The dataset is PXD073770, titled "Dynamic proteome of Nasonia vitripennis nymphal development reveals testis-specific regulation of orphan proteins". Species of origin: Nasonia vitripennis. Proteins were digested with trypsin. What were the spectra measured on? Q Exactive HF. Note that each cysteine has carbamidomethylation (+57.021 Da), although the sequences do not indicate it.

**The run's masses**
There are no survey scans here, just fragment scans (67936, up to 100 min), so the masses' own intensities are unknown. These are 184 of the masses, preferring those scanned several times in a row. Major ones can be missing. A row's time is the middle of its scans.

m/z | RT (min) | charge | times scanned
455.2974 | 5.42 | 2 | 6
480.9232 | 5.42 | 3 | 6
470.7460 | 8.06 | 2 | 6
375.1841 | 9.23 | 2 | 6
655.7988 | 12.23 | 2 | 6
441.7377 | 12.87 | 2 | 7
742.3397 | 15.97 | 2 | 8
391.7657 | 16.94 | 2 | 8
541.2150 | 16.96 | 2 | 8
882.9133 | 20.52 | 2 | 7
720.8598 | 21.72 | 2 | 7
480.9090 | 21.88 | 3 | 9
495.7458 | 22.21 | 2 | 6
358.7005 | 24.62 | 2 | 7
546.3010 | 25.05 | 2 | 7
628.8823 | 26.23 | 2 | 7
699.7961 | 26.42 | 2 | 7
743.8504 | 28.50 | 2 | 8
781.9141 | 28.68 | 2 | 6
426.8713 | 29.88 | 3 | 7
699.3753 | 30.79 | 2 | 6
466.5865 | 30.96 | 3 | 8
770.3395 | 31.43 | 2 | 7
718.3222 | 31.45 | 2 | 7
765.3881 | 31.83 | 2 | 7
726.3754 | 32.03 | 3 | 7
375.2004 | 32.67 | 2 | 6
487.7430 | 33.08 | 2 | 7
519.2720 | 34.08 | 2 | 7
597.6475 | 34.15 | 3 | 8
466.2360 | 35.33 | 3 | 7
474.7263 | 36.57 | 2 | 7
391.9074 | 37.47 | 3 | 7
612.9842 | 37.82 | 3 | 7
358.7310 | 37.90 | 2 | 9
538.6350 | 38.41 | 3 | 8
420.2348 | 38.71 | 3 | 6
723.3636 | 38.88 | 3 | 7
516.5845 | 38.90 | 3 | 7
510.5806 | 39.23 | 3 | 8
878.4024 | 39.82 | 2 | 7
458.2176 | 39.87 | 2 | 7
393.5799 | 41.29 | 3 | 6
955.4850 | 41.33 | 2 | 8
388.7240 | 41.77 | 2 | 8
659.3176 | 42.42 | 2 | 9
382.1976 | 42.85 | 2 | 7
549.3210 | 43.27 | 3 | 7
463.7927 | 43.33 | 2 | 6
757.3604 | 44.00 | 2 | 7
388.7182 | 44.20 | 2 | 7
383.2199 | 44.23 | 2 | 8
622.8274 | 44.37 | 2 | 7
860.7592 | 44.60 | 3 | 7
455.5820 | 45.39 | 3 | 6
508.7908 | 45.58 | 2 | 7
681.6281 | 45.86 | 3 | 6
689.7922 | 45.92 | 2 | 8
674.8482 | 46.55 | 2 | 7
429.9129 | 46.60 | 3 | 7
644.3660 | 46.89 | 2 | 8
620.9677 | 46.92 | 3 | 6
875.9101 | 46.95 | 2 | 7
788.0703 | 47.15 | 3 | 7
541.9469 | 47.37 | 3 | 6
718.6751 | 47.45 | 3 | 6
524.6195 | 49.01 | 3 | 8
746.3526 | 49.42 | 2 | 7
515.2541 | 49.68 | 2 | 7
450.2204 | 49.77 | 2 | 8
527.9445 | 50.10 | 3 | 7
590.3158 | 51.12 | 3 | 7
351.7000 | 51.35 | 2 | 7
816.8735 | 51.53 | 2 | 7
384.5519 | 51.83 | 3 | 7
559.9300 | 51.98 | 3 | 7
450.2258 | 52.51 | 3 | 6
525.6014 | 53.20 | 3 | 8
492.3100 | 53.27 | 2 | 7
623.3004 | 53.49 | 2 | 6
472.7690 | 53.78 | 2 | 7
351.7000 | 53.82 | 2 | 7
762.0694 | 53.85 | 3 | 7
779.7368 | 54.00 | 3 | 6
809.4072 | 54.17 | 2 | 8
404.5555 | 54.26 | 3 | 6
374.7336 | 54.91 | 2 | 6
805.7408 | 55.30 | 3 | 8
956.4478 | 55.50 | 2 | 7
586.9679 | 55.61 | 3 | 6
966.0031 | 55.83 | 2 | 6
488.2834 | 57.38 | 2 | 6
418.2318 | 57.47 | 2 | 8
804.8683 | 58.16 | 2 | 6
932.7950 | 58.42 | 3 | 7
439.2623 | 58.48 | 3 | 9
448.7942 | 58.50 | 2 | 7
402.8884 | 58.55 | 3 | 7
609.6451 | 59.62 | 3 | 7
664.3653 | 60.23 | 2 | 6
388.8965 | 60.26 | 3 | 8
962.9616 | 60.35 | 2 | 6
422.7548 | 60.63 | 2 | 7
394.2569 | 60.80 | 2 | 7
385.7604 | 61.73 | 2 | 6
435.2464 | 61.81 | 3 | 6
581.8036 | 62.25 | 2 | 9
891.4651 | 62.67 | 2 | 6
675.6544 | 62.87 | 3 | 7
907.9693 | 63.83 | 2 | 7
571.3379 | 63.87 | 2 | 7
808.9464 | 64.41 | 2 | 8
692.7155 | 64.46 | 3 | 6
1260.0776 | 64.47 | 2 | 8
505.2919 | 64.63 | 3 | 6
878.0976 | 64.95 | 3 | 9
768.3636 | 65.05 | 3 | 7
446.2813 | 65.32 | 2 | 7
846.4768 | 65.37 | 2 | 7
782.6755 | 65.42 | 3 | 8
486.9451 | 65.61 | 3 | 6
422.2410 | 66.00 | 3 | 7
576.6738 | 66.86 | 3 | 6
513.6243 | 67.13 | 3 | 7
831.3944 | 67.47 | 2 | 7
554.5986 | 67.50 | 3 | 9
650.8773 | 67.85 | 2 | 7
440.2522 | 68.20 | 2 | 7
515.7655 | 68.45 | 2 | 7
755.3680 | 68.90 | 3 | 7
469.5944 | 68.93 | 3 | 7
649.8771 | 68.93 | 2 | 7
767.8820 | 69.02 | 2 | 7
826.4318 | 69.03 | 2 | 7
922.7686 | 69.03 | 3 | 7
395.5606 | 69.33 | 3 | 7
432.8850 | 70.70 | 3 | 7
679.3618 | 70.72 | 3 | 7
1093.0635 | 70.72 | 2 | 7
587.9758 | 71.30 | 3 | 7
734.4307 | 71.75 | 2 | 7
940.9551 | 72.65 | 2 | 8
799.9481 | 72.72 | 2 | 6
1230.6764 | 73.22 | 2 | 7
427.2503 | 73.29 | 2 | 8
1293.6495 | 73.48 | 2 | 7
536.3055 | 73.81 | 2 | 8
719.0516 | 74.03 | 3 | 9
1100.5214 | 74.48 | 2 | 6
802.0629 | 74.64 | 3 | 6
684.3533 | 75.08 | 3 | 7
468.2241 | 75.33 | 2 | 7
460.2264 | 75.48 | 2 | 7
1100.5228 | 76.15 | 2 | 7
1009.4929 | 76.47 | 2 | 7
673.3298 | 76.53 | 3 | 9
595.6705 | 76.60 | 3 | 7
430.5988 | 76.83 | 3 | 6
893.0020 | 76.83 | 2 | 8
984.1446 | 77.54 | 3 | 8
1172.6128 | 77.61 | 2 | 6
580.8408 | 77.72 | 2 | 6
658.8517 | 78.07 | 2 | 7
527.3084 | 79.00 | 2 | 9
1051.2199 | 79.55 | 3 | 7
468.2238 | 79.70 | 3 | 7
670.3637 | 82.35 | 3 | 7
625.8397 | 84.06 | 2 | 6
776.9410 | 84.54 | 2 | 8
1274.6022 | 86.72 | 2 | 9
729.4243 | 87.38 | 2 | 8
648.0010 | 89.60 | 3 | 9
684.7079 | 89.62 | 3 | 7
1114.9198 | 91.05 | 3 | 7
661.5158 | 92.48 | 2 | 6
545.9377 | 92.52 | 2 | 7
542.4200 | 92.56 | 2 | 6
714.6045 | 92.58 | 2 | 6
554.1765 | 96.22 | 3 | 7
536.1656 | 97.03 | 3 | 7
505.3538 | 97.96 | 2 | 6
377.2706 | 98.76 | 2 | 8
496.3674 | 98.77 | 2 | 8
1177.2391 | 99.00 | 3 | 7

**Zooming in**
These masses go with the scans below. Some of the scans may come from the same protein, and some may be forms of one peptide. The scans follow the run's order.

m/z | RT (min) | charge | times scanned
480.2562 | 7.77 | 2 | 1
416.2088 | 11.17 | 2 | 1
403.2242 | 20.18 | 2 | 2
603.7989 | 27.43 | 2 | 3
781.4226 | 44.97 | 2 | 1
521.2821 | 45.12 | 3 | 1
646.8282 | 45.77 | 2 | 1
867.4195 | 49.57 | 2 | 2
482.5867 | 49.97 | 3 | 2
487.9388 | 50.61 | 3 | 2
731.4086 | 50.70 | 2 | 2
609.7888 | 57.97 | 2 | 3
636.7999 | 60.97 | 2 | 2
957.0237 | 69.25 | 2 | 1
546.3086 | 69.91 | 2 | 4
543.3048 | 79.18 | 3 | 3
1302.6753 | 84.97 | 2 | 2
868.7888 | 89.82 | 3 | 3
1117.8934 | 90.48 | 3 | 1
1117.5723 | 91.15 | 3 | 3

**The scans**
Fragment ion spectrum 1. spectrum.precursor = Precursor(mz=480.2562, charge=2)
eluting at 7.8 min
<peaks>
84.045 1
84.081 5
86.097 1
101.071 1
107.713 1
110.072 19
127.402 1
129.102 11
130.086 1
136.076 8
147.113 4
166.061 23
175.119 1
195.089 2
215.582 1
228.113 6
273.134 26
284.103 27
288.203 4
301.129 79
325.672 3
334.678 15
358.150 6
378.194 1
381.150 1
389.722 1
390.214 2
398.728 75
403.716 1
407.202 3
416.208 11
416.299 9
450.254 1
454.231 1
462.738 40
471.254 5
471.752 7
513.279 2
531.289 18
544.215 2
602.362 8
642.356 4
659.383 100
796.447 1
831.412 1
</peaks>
Putative IDs:
- YHGGELRK (confidence 0.99)
Peak identities:
147.113 y1
416.299 y3
602.362 y5
659.383 y6
796.447 y7
398.728 y7 2+
301.129 b2
358.150 b3
544.215 b5
407.202 b7 2+
129.102 y1-H2O
130.086 y1-NH3
642.356 y6-NH3
389.722 y7-H2O 2+
390.214 y7-NH3 2+
273.134 a2
471.254 parent-H2O 2+
195.089 internal HG
381.150 internal HGGE
84.045 imm. E-H2O
84.081 imm. K-NH3
86.097 imm. L/I
110.072 imm. H
136.076 imm. Y

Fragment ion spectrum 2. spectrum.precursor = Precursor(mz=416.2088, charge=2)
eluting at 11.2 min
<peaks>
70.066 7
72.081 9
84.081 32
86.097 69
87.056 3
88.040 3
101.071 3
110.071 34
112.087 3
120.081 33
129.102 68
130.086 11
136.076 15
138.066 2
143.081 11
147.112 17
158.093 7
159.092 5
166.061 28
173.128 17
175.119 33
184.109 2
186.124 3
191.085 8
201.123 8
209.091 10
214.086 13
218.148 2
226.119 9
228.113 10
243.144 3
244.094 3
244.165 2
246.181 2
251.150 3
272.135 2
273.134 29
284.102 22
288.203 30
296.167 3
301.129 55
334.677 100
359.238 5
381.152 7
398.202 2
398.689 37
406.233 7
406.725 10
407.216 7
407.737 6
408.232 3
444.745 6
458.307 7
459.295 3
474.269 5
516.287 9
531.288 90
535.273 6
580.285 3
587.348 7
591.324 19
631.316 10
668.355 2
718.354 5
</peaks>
Against scan 1, the neutral mass is about 128.09 Da lighter. The peaks in common include that scan's b2. Shifted by that mass, divided by the ion's charge: scan 1's y3 to 288.203 (y2 here), y5 to 474.269 (y4 here), y6 to 531.288 (y5 here), y7 2+ to 334.677 (y6 2+ here).
Putative IDs:
- YHGGELR (confidence 0.99)
Peak identities:
175.119 y1
288.203 y2
474.269 y4
531.288 y5
334.677 y6 2+
301.129 b2
158.093 y1-NH3
273.134 a2
244.094 internal GGE
381.152 internal HGGE
86.097 imm. L/I
110.071 imm. H
112.087 imm. R-NH3
136.076 imm. Y

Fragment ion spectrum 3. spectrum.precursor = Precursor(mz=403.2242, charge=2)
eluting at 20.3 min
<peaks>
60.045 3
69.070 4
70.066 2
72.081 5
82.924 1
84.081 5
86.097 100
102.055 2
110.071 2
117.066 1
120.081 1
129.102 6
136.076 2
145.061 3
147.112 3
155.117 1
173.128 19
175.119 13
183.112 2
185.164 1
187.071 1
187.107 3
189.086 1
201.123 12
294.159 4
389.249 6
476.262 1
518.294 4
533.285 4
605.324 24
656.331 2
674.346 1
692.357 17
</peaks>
Putative IDs:
- ISSETLR (confidence 0.99)
Peak identities:
175.119 y1
389.249 y3
518.294 y4
605.324 y5
692.357 y6
201.123 b2
294.159 y5-H2O 2+
674.346 y6-H2O
183.112 b2-H2O
173.128 a2
60.045 imm. S
86.097 imm. L/I
102.055 imm. E

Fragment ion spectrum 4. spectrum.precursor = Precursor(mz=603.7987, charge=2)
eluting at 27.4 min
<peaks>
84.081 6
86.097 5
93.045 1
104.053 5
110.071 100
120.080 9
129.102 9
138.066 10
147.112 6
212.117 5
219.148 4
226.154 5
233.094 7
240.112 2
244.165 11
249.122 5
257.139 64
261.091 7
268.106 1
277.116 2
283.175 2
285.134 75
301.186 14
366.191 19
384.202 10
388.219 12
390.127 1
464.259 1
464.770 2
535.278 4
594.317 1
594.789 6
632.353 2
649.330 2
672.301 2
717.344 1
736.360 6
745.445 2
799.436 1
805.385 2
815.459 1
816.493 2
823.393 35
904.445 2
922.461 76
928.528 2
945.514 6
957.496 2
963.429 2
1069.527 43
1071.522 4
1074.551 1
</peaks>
Putative IDs:
- HFVSSNFSGPK (confidence 0.99)
Peak identities:
147.112 y1
244.165 y2
301.186 y3
388.219 y4
649.330 y6
736.360 y7
823.393 y8
922.461 y9
1069.527 y10
285.134 b2
384.202 b3
672.301 b6
963.429 b9
129.102 y1-H2O
226.154 y2-H2O
283.175 y3-H2O
805.385 y8-H2O
904.445 y9-H2O
366.191 b3-H2O
257.139 a2
594.789 parent-H2O 2+
84.081 imm. K-NH3
110.071 imm. H
120.080 imm. F

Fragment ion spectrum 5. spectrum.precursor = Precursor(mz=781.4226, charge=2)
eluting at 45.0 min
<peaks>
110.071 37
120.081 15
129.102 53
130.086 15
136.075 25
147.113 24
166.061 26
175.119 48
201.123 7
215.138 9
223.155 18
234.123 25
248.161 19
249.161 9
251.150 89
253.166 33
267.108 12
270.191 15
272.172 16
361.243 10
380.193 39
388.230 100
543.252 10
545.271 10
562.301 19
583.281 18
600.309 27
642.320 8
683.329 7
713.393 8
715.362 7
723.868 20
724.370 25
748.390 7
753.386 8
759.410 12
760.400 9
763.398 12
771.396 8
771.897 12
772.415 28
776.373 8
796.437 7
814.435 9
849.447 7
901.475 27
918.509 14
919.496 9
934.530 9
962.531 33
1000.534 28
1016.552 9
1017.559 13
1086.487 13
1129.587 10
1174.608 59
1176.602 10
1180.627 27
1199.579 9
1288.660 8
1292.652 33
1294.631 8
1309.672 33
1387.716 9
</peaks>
Putative IDs:
- LRYEVSTIPDNVR (confidence 0.99)
Peak identities:
175.119 y1
388.230 y3
600.309 y5
713.393 y6
814.435 y7
901.475 y8
1000.534 y9
1129.587 y10
1292.652 y11
270.191 b2
562.301 b4
748.390 b6
849.447 b7
962.531 b8
1174.608 b10
1288.660 b11
1387.716 b12
583.281 y5-NH3
796.437 y7-H2O
253.166 b2-NH3
545.271 b4-NH3
934.530 a8
772.415 parent-H2O 2+
215.138 internal TI
136.075 imm. Y
Probably mixed in: LHEYVEDQALLTK (2+, m/z 779.91): y1 147.113, y2 248.161, b2 251.150, y3 361.243, b3 380.193, b4 543.252, b5 642.320

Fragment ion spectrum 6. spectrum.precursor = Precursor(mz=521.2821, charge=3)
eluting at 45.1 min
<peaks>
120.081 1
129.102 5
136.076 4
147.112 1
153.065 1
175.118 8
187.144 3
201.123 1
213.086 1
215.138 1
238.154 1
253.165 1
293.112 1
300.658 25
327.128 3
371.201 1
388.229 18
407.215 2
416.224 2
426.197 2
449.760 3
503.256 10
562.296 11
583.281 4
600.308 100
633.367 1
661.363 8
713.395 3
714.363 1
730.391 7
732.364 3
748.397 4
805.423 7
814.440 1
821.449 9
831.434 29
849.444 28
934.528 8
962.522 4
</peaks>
Same neutral mass as scan 5, in a different charge state and at about the same time. Recurring here: scan 5's b6, b7, b8, y1, y3, y5, y6 and y7.
Putative IDs:
- LRYEVSTIPDNVR (confidence 0.99)
Peak identities:
175.118 y1
388.229 y3
503.256 y4
600.308 y5
300.658 y5 2+
713.395 y6
814.440 y7
562.296 b4
661.363 b5
748.397 b6
849.444 b7
962.522 b8
371.201 y3-NH3
583.281 y5-NH3
253.165 b2-NH3
416.224 b3-NH3
730.391 b6-H2O
831.434 b7-H2O
633.367 a5
821.449 a7
934.528 a8
187.144 internal TI-CO
213.086 internal PD
215.138 internal TI
293.112 internal YE
327.128 internal PDN
426.197 internal PDNV
136.076 imm. Y

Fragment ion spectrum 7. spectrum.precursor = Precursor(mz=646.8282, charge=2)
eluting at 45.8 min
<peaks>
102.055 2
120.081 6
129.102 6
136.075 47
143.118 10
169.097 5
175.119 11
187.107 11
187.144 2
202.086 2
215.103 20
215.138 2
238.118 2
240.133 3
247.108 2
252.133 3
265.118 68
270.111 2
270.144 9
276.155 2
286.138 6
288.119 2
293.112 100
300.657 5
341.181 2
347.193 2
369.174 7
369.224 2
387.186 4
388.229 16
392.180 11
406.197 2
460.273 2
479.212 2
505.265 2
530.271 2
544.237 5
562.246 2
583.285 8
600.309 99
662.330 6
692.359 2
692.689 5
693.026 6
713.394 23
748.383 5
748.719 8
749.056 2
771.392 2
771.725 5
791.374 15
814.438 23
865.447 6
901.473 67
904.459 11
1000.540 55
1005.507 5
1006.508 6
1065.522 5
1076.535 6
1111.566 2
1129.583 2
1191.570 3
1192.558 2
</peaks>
Relative to scan 6, the neutral mass is about 269.18 Da lighter. Shared peaks include that scan's y1, y3, y5, y5 2+, y6 and y7. Moved by the same mass: that scan's b4 to 293.112 (b2 here), b5 to 392.180 (b3 here), b6 to 479.212 (b4 here).
Putative IDs:
- YEVSTIPDNVR (confidence 0.99)
Peak identities:
175.119 y1
388.229 y3
600.309 y5
300.657 y5 2+
713.394 y6
814.438 y7
901.473 y8
1000.540 y9
1129.583 y10
293.112 b2
392.180 b3
479.212 b4
583.285 y5-NH3
1111.566 y10-H2O
562.246 b5-H2O
265.118 a2
169.097 internal VS-H2O
187.107 internal VS
187.144 internal TI-CO
215.138 internal TI
102.055 imm. E
136.075 imm. Y

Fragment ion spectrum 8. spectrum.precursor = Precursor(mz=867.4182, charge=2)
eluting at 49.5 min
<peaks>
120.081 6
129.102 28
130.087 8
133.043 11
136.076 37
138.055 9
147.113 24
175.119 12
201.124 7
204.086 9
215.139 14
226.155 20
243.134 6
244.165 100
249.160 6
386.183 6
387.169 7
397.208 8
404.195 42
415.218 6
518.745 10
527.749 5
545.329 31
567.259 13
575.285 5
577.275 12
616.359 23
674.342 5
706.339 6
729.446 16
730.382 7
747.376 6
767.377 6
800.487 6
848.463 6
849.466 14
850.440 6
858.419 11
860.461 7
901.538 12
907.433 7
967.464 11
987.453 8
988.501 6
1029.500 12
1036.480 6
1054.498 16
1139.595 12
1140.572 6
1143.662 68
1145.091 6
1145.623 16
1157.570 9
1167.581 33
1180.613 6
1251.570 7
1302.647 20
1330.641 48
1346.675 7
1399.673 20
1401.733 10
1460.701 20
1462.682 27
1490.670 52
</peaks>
Putative IDs:
- AAYRDGLGYSLYCPK (confidence 0.99)
Peak identities:
147.113 y1
244.165 y2
404.195 y3
567.259 y4
767.377 y6
987.453 y8
1157.570 y10
577.275 b5
747.376 b7
967.464 b9
1054.498 b10
527.749 b10 2+
1167.581 b11
1330.641 b12
1490.670 b13
129.102 y1-H2O
130.087 y1-NH3
226.155 y2-H2O
386.183 y3-H2O
387.169 y3-NH3
706.339 y12-NH3 2+
1036.480 b10-H2O
518.745 b10-H2O 2+
575.285 b11-H2O 2+
1302.647 a12
1462.682 a13
858.419 parent-H2O 2+
201.124 internal SL
133.043 imm. C(cam)
136.076 imm. Y

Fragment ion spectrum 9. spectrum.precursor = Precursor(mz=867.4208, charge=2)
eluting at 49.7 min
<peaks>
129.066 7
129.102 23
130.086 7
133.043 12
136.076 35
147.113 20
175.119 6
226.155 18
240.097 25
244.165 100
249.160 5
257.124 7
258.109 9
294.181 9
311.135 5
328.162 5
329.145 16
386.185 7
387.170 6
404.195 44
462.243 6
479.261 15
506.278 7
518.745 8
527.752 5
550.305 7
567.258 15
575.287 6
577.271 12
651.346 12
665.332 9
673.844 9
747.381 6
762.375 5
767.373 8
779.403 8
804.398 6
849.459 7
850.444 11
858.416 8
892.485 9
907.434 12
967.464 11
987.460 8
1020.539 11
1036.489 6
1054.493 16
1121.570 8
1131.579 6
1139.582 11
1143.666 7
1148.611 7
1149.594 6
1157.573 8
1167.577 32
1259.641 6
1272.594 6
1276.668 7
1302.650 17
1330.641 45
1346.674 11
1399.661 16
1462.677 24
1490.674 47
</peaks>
Same precursor as scan 8 and at about the same time. Shared peaks include scan 8's b13, y1, y2, y3, y4, y6, y8 and y10.
Putative IDs:
- AAYRDGLGYSLYCPK (confidence 0.99)
Peak identities:
147.113 y1
244.165 y2
404.195 y3
567.258 y4
767.373 y6
987.460 y8
1157.573 y10
1272.594 y11
462.243 b4
577.271 b5
747.381 b7
804.398 b8
967.464 b9
1054.493 b10
527.752 b10 2+
1167.577 b11
1330.641 b12
1490.674 b13
129.102 y1-H2O
130.086 y1-NH3
226.155 y2-H2O
386.185 y3-H2O
387.170 y3-NH3
1036.489 b10-H2O
518.745 b10-H2O 2+
575.287 b11-H2O 2+
1139.582 a11
1302.650 a12
1462.677 a13
858.416 parent-H2O 2+
133.043 imm. C(cam)
136.076 imm. Y

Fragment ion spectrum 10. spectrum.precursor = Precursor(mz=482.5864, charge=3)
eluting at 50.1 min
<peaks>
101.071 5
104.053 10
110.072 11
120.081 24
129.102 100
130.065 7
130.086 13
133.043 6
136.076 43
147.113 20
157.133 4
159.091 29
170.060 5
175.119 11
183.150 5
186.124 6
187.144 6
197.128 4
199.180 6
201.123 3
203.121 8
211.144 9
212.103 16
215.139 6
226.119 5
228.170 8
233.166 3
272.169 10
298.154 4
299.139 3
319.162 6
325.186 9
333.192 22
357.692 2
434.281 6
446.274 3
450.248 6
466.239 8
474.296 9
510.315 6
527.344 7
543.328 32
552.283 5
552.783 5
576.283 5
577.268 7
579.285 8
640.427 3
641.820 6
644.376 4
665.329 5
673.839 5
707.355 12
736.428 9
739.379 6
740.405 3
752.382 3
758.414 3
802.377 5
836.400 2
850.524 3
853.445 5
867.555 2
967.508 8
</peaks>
Putative IDs:
- VKWGGCNTPLWK (confidence 0.90)
Peak identities:
147.113 y1
333.192 y2
446.274 y3
543.328 y4
272.169 y4 2+
644.376 y5
758.414 y6
673.839 y11 2+
228.170 b2
802.377 b7
129.102 y1-H2O
130.086 y1-NH3
740.405 y6-H2O
665.329 y11-NH3 2+
211.144 b2-NH3
133.043 imm. C(cam)
159.091 imm. W

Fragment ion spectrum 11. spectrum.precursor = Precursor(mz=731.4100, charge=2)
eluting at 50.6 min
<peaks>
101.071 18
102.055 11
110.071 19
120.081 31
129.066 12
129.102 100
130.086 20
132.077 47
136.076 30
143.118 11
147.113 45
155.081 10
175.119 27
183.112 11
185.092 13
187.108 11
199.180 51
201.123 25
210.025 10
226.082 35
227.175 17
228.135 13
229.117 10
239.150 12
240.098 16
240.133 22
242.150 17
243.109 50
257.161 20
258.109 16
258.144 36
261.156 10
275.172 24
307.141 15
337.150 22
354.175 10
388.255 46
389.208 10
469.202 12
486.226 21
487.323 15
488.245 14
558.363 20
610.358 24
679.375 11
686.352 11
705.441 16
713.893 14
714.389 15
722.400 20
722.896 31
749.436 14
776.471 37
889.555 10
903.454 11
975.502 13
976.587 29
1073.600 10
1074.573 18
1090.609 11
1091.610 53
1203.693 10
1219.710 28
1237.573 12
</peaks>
Putative IDs:
- NQKDSIAFAVLQK (confidence 0.99)
Peak identities:
147.113 y1
275.172 y2
388.255 y3
487.323 y4
558.363 y5
705.441 y6
776.471 y7
889.555 y8
976.587 y9
1091.610 y10
1219.710 y11
610.358 y11 2+
243.109 b2
486.226 b4
686.352 b6
975.502 b9
488.245 b9 2+
1074.573 b10
129.102 y1-H2O
130.086 y1-NH3
257.161 y2-H2O
258.144 y2-NH3
1073.600 y10-H2O
226.082 b2-NH3
354.175 b3-NH3
469.202 b4-NH3
722.400 parent-H2O 2+
722.896 parent-NH3 2+
183.112 internal SI-H2O
201.123 internal SI
242.150 internal LQ
101.071 imm. Q
120.081 imm. F

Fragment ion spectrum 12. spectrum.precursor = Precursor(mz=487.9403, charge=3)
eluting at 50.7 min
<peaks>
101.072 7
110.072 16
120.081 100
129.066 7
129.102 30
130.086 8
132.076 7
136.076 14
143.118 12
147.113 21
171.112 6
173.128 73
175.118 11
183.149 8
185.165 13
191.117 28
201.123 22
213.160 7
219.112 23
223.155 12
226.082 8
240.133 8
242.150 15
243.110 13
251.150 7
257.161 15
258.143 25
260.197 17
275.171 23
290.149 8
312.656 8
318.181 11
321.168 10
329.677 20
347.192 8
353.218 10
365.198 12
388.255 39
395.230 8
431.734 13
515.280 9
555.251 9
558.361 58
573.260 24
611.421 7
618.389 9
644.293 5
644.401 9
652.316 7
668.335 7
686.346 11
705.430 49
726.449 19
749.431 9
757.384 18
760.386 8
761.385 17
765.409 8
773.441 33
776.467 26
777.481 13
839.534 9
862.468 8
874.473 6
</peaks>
The same neutral mass as scan 11, at another charge and at about the same time. The peaks in common include scan 11's b2, b6, y1, y2, y3, y5, y6 and y7.
Putative IDs:
- NQKDSIAFAVLQK (confidence 0.99)
Peak identities:
147.113 y1
275.171 y2
388.255 y3
558.361 y5
705.430 y6
353.218 y6 2+
776.467 y7
243.110 b2
573.260 b5
686.346 b6
757.384 b7
129.102 y1-H2O
130.086 y1-NH3
257.161 y2-H2O
258.143 y2-NH3
226.082 b2-NH3
555.251 b5-H2O
668.335 b6-H2O
143.118 internal AV-CO
171.112 internal AV
173.128 internal SI-CO
185.165 internal VL-CO
191.117 internal AF-CO
201.123 internal SI
213.160 internal VL
219.112 internal AF
242.150 internal LQ
290.149 internal AFA
318.181 internal FAV
101.072 imm. Q
120.081 imm. F

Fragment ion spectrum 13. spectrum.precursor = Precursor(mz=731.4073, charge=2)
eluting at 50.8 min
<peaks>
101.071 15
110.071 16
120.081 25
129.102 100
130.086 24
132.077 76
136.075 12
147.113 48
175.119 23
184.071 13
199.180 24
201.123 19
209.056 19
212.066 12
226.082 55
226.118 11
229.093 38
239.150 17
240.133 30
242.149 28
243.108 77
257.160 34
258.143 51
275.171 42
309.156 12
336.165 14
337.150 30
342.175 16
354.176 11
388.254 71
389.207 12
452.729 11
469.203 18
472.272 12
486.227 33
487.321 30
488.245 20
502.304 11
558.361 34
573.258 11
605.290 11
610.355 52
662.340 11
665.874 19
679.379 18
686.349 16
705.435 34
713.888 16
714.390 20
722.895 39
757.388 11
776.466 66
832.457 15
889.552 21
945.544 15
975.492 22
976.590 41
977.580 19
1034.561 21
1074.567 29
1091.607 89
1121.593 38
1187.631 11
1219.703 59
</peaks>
The same neutral mass as scan 12, at another charge and at about the same time. Shared peaks include that scan's b6, b7, y1, y2, y3, y5, y6 and y7.
Putative IDs:
- NQKDSIAFAVLQK (confidence 0.99)
Peak identities:
147.113 y1
275.171 y2
388.254 y3
487.321 y4
558.361 y5
705.435 y6
776.466 y7
889.552 y8
976.590 y9
1091.607 y10
1219.703 y11
610.355 y11 2+
243.108 b2
486.227 b4
573.258 b5
686.349 b6
757.388 b7
452.729 b8 2+
975.492 b9
488.245 b9 2+
1074.567 b10
1187.631 b11
129.102 y1-H2O
130.086 y1-NH3
257.160 y2-H2O
258.143 y2-NH3
665.874 y12-NH3 2+
226.082 b2-NH3
354.176 b3-NH3
469.203 b4-NH3
722.895 parent-NH3 2+
201.123 internal SI
242.149 internal LQ
101.071 imm. Q
120.081 imm. F

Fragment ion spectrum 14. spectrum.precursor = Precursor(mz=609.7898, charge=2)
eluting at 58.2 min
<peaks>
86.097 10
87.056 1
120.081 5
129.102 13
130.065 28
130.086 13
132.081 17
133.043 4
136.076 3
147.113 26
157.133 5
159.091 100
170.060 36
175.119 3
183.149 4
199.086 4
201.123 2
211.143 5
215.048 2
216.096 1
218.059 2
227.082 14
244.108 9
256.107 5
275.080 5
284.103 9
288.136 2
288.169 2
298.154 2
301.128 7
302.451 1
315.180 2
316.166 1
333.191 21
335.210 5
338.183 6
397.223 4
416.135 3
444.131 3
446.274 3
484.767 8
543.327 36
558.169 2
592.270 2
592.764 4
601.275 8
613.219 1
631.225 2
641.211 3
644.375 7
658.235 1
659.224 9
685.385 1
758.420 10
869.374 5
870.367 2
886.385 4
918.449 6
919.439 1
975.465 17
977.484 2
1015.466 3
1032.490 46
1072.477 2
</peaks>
Relative to scan 10, the neutral mass is about 227.17 Da lighter. The peaks in common include that scan's y1, y2, y3, y4, y5 and y6.
Putative IDs:
- WGGCNTPLWK (confidence 0.99)
Peak identities:
147.113 y1
333.191 y2
446.274 y3
543.327 y4
644.375 y5
758.420 y6
918.449 y7
975.465 y8
1032.490 y9
244.108 b2
301.128 b3
886.385 b8
129.102 y1-H2O
130.086 y1-NH3
315.180 y2-H2O
316.166 y2-NH3
1015.466 y9-NH3
658.235 b6-H2O
659.224 b6-NH3
601.275 parent-NH3 2+
183.149 internal PL-CO
211.143 internal PL
216.096 internal NT
218.059 internal GC
275.080 internal CN
397.223 internal PLW
86.097 imm. L/I
87.056 imm. N
133.043 imm. C(cam)
159.091 imm. W

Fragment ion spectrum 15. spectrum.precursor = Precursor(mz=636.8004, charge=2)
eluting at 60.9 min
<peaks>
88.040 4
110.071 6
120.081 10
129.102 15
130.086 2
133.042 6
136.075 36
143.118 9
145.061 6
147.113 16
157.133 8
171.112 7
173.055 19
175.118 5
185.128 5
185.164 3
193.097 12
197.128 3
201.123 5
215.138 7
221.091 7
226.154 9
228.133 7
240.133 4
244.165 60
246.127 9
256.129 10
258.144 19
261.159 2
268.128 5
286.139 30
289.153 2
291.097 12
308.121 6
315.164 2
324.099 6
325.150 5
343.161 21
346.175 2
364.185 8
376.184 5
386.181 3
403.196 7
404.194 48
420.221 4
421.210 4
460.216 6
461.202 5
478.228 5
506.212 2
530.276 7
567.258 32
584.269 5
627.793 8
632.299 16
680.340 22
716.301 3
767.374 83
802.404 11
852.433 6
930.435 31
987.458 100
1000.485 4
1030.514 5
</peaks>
Relative to scan 8, this peptide measures about 461.24 Da lighter. The peaks in common include that scan's y1, y2, y3, y4, y6 and y8. Moved by the same mass: scan 8's b7 to 286.139 (b3 here).
Putative IDs:
- DGLGYSLYCPK (confidence 0.99)
Peak identities:
147.113 y1
244.165 y2
404.194 y3
567.258 y4
680.340 y5
767.374 y6
930.435 y7
987.458 y8
173.055 b2
286.139 b3
343.161 b4
129.102 y1-H2O
130.086 y1-NH3
226.154 y2-H2O
268.128 b3-H2O
325.150 b4-H2O
88.040 a1
145.061 a2
258.144 a3
315.164 a4
627.793 parent-H2O 2+
143.118 internal GL-CO
171.112 internal GL
193.097 internal GY-CO
201.123 internal SL
221.091 internal GY
228.133 internal GLG
308.121 internal GYS
324.099 internal YC
346.175 internal YSL-H2O
364.185 internal YSL
421.210 internal LGYS
133.042 imm. C(cam)
136.075 imm. Y

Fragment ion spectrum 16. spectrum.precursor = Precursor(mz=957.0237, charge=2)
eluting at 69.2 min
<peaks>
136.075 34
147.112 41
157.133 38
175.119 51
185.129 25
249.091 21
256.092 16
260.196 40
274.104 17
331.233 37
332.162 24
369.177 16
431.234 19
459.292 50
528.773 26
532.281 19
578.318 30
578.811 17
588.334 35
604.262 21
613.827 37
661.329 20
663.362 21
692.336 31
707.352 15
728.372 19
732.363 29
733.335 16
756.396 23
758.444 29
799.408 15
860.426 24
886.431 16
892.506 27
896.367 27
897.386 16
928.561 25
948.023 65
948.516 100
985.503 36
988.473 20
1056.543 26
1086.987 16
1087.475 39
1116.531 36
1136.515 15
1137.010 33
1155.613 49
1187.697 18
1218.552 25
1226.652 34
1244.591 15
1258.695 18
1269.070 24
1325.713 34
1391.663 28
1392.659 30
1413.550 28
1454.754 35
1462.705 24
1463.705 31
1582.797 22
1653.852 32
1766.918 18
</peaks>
Putative IDs:
- ERNSQLASVAVAVEGAALK (confidence 0.99)
Peak identities:
147.112 y1
260.196 y2
331.233 y3
459.292 y5
588.334 y6
758.444 y8
892.506 y18 2+
728.372 b6
799.408 b7
886.431 b8
985.503 b9
1056.543 b10
528.773 b10 2+
1155.613 b11
578.318 b11 2+
1226.652 b12
613.827 b12 2+
1325.713 b13
663.362 b13 2+
1454.754 b14
756.396 b15 2+
1582.797 b16
1653.852 b17
1766.918 b18
948.023 parent-H2O 2+
948.516 parent-NH3 2+
Probably mixed in: AIM[+15.9949]TYVSCYYHAFQGAQQAETAANR (3+, m/z 956.43): y1 175.119, b2 185.129, b3 332.162, y4 431.234, y5 532.281, y6 661.329, y7 732.363, y8 860.426, y9 988.473, y11 1116.531, y12 1244.591, y13 1391.663, y14 1462.705

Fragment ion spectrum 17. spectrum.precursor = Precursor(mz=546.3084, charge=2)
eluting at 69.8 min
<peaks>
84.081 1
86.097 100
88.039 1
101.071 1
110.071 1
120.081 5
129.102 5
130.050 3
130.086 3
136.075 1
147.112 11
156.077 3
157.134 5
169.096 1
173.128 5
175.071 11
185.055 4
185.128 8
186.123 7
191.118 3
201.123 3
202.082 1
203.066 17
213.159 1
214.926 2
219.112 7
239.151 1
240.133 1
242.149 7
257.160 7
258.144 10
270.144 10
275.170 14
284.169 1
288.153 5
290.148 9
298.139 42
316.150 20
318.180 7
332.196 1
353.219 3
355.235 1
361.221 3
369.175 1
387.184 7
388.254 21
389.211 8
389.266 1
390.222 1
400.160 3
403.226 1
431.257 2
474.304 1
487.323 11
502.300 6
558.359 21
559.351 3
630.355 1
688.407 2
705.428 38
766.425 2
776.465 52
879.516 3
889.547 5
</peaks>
Relative to scan 12, this peptide measures about 370.20 Da lighter. The peaks in common include scan 12's y1, y2, y3, y5, y6, y6 2+ and y7. Moved by the same mass: scan 12's b5 to 203.066 (b2 here), b6 to 316.150 (b3 here), b7 to 387.184 (b4 here).
Putative IDs:
- DSIAFAVLQK (confidence 0.99)
Peak identities:
147.112 y1
275.170 y2
388.254 y3
487.323 y4
558.359 y5
705.428 y6
353.219 y6 2+
776.465 y7
889.547 y8
203.066 b2
316.150 b3
387.184 b4
129.102 y1-H2O
130.086 y1-NH3
257.160 y2-H2O
258.144 y2-NH3
688.407 y6-NH3
185.055 b2-H2O
298.139 b3-H2O
369.175 b4-H2O
88.039 a1
175.071 a2
288.153 a3
157.134 internal IA-CO
173.128 internal SI-CO
185.128 internal IA
191.118 internal AF-CO
201.123 internal SI
213.159 internal VL
219.112 internal AF
242.149 internal LQ
290.148 internal AFA
318.180 internal FAV
332.196 internal IAF
84.081 imm. K-NH3
86.097 imm. L/I
101.071 imm. Q
120.081 imm. F

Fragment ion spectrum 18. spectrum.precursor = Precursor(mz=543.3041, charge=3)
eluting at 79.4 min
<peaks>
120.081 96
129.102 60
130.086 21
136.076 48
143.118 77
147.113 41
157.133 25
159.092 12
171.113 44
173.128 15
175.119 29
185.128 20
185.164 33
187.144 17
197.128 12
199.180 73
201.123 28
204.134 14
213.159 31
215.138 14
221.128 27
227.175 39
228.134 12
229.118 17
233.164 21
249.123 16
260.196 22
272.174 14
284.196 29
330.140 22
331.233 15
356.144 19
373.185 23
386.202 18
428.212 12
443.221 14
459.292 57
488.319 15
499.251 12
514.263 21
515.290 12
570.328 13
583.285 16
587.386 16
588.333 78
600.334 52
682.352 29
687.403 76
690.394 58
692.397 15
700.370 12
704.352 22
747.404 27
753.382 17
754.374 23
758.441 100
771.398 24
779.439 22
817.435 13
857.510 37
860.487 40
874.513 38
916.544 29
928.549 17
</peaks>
Relative to scan 16, this peptide measures about 285.14 Da lighter. Recurring here: that scan's y1, y2, y3, y5, y6 and y8. Shifted by that mass: scan 16's b6 to 443.221 (b4 here), b7 to 514.263 (b5 here), b9 to 700.370 (b7 here), b10 to 771.398 (b8 here).
Putative IDs:
- NSQLASVAVAVEGAALK (confidence 0.99)
Peak identities:
147.113 y1
260.196 y2
331.233 y3
459.292 y5
588.333 y6
687.403 y7
758.441 y8
857.510 y9
928.549 y10
330.140 b3
443.221 b4
514.263 b5
700.370 b7
771.398 b8
129.102 y1-H2O
130.086 y1-NH3
570.328 y6-H2O
583.285 b6-H2O
682.352 b7-H2O
753.382 b8-H2O
754.374 b8-NH3

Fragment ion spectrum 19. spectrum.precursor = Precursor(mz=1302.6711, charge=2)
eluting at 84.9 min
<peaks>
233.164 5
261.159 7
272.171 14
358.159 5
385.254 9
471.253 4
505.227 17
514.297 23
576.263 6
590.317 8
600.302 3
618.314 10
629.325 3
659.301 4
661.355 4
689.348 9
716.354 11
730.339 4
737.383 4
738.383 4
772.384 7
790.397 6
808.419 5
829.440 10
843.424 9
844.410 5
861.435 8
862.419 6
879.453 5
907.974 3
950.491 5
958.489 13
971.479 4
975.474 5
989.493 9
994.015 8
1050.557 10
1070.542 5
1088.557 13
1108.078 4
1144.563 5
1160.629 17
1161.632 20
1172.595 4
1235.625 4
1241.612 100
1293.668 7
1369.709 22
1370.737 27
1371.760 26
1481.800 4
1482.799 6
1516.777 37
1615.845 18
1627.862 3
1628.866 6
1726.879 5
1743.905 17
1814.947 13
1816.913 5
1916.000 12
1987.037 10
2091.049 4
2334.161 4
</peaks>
Putative IDs:
- FLEDIATAQVFKPWEISDEIPR (confidence 0.99)
Peak identities:
272.171 y2
385.254 y3
514.297 y4
629.325 y5
716.354 y6
829.440 y7
958.489 y8
1144.563 y9
1241.612 y10
1369.709 y11
1516.777 y12
1615.845 y13
808.419 y13 2+
1743.905 y14
1814.947 y15
907.974 y15 2+
1916.000 y16
1987.037 y17
994.015 y17 2+
1050.557 y18 2+
1108.078 y19 2+
1172.595 y20 2+
261.159 b2
505.227 b4
618.314 b5
689.348 b6
790.397 b7
861.435 b8
989.493 b9
1088.557 b10
1235.625 b11
2091.049 b18
1726.879 y14-NH3
600.302 b5-H2O
772.384 b7-H2O
843.424 b8-H2O
971.479 b9-H2O
1070.542 b10-H2O
879.453 b15-H2O 2+
233.164 a2
590.317 a5
661.355 a6
1293.668 parent-H2O 2+
358.159 internal LED

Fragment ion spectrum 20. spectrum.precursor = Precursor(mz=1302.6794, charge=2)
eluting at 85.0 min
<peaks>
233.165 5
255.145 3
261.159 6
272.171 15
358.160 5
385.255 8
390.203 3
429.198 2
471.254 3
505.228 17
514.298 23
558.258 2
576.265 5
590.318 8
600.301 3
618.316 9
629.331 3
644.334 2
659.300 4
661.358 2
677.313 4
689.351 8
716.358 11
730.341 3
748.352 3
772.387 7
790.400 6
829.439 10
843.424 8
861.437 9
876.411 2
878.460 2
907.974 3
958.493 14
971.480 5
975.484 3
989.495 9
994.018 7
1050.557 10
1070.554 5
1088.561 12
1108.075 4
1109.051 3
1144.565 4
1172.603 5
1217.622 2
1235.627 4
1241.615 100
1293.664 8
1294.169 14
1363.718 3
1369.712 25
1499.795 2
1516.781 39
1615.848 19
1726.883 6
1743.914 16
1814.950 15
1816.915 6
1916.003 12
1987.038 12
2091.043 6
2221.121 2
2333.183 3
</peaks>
The same precursor as scan 19 and at about the same time. The peaks in common include that scan's y15, y15 2+, y16, y17, y17 2+, y18 2+, y19 2+ and y20 2+.
Putative IDs:
- FLEDIATAQVFKPWEISDEIPR (confidence 0.90)
Peak identities:
272.171 y2
385.255 y3
514.298 y4
629.331 y5
716.358 y6
829.439 y7
958.493 y8
1144.565 y9
1241.615 y10
1369.712 y11
1516.781 y12
1615.848 y13
1743.914 y14
1814.950 y15
907.974 y15 2+
1916.003 y16
1987.038 y17
994.018 y17 2+
1050.557 y18 2+
1108.075 y19 2+
1172.603 y20 2+
261.159 b2
390.203 b3
505.228 b4
618.316 b5
689.351 b6
790.400 b7
861.437 b8
989.495 b9
1088.561 b10
1235.627 b11
1363.718 b12
2091.043 b18
2333.183 b20
255.145 y2-NH3
1726.883 y14-NH3
600.301 b5-H2O
772.387 b7-H2O
843.424 b8-H2O
971.480 b9-H2O
1070.554 b10-H2O
1217.622 b11-H2O
233.165 a2
590.318 a5
661.358 a6
1293.664 parent-H2O 2+
1294.169 parent-NH3 2+
358.160 internal LED
429.198 internal EDIA

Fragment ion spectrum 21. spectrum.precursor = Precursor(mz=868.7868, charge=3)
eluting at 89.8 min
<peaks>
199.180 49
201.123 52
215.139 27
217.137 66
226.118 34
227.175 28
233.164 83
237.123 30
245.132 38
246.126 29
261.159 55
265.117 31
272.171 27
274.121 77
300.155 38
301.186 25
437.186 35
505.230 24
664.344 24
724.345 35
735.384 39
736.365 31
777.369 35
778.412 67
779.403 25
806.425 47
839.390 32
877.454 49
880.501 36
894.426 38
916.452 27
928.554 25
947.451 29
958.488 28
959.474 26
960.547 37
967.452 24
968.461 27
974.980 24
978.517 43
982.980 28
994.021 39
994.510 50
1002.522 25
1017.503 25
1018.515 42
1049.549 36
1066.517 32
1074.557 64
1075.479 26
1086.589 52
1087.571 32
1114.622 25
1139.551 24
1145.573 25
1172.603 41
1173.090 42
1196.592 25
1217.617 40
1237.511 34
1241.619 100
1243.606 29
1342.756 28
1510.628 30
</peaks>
Same neutral mass as scan 20, in a different charge state, but 5 min later. Shared peaks include scan 20's b2, b4, y2, y8, y10, y17 2+ and y20 2+.
Putative IDs:
- FLEDIATAQVFKPWEISDEIPR (confidence 0.90)
Peak identities:
272.171 y2
958.488 y8
1241.619 y10
994.021 y17 2+
1172.603 y20 2+
261.159 b2
505.230 b4
1217.617 b11-H2O
233.164 a2

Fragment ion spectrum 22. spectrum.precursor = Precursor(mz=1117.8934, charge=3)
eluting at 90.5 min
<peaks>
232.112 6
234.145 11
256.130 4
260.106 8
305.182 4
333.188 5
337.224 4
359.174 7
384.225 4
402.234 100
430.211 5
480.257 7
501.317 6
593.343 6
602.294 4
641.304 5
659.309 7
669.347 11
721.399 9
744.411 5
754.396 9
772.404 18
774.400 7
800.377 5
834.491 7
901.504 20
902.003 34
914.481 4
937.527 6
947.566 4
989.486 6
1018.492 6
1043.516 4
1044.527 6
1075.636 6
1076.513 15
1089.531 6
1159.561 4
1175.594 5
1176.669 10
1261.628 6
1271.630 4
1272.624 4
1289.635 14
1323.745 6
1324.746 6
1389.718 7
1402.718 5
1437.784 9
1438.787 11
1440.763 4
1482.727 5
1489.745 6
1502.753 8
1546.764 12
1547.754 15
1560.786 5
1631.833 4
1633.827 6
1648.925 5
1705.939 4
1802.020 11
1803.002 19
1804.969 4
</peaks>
Putative IDs:
- CVVAATGIPLSELEMFAASLNVSSQDSAVPASK at M+2 (confidence 0.99)
Peak identities:
234.145 y2
305.182 y3
402.234 y4
774.400 y8
989.486 y10
1076.513 y11
1175.594 y12
1289.635 y13
1402.718 y14
1489.745 y15
1560.786 y16
1631.833 y17
260.106 b2
359.174 b3
430.211 b4
602.294 b6
772.404 b8
384.225 y4-H2O
1271.630 y13-H2O
641.304 b7-H2O
754.396 b8-H2O
232.112 a2
744.411 a8
256.130 internal PAS
669.347 internal PLSELE
1272.624 y13-H2O isotope

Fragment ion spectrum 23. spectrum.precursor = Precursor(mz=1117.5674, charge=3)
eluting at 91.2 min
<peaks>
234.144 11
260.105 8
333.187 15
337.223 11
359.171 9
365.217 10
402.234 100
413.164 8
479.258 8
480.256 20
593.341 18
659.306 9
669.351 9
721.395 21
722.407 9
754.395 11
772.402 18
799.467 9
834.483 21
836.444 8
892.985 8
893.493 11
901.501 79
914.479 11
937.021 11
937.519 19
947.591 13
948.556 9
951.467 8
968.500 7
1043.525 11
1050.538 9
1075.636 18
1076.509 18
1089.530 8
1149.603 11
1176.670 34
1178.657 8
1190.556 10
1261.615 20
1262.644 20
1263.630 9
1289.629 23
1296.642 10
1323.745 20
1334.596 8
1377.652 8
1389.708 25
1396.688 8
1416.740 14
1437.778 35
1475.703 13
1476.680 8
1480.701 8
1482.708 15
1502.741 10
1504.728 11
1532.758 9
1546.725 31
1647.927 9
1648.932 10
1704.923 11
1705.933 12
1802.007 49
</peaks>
Putative IDs:
- CVVAATGIPLSELEMFAASLNVSSQDSAVPASK at M+1 (confidence 0.90)
Peak identities:
234.144 y2
402.234 y4
1076.509 y11
1289.629 y13
260.105 b2
359.171 b3
659.306 b7
772.402 b8
754.395 b8-H2O

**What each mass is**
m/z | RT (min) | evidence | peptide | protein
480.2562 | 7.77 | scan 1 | YHGGELRK | Cytochrome b-c1 complex subunit 2, mitochondrial (A0A7M6UFT2)
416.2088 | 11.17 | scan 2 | YHGGELR | Cytochrome b-c1 complex subunit 2, mitochondrial (A0A7M6UFT2)
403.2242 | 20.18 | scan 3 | ISSETLR | Cytochrome b-c1 complex subunit 2, mitochondrial (A0A7M6UFT2)
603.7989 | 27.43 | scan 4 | HFVSSNFSGPK | Cytochrome b-c1 complex subunit 2, mitochondrial (A0A7M6UFT2)
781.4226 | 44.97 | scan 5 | LRYEVSTIPDNVR | Cytochrome b-c1 complex subunit 2, mitochondrial (A0A7M6UFT2)
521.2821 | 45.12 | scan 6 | LRYEVSTIPDNVR | Cytochrome b-c1 complex subunit 2, mitochondrial (A0A7M6UFT2)
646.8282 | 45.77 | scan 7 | YEVSTIPDNVR | Cytochrome b-c1 complex subunit 2, mitochondrial (A0A7M6UFT2)
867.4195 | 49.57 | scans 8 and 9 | AAYRDGLGYSLYCPK | Cytochrome b-c1 complex subunit 2, mitochondrial (A0A7M6UFT2)
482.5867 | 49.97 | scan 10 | VKWGGCNTPLWK | Cytochrome b-c1 complex subunit 2, mitochondrial (A0A7M6UFT2)
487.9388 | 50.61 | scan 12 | NQKDSIAFAVLQK | Cytochrome b-c1 complex subunit 2, mitochondrial (A0A7M6UFT2)
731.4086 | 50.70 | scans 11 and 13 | NQKDSIAFAVLQK | Cytochrome b-c1 complex subunit 2, mitochondrial (A0A7M6UFT2)
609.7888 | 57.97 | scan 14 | WGGCNTPLWK | Cytochrome b-c1 complex subunit 2, mitochondrial (A0A7M6UFT2)
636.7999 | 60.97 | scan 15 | DGLGYSLYCPK | Cytochrome b-c1 complex subunit 2, mitochondrial (A0A7M6UFT2)
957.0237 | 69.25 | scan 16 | ERNSQLASVAVAVEGAALK | Cytochrome b-c1 complex subunit 2, mitochondrial (A0A7M6UFT2)
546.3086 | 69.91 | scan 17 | DSIAFAVLQK | Cytochrome b-c1 complex subunit 2, mitochondrial (A0A7M6UFT2)
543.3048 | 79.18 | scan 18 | NSQLASVAVAVEGAALK | Cytochrome b-c1 complex subunit 2, mitochondrial (A0A7M6UFT2)
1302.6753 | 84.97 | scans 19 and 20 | FLEDIATAQVFKPWEISDEIPR | Cytochrome b-c1 complex subunit 2, mitochondrial (A0A7M6UFT2)
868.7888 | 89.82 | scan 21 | FLEDIATAQVFKPWEISDEIPR | Cytochrome b-c1 complex subunit 2, mitochondrial (A0A7M6UFT2)
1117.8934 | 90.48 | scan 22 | CVVAATGIPLSELEMFAASLNVSSQDSAVPASK at M+2 | Cytochrome b-c1 complex subunit 2, mitochondrial (A0A7M6UFT2)
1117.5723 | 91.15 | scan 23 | CVVAATGIPLSELEMFAASLNVSSQDSAVPASK at M+1 | Cytochrome b-c1 complex subunit 2, mitochondrial (A0A7M6UFT2)

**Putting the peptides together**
- Scans 1, 2, 3, 4, 5, 6, 7, 8, 9, 10, 11, 12, 13, 14, 15, 16, 17, 18, 19, 20, 21, 22 and 23: 16 peptides of Cytochrome b-c1 complex subunit 2, mitochondrial (100124277, A0A7M6UFT2). These scans cover residues 131-165, 173-187, 193-283 and 291-302 of its 441 residues.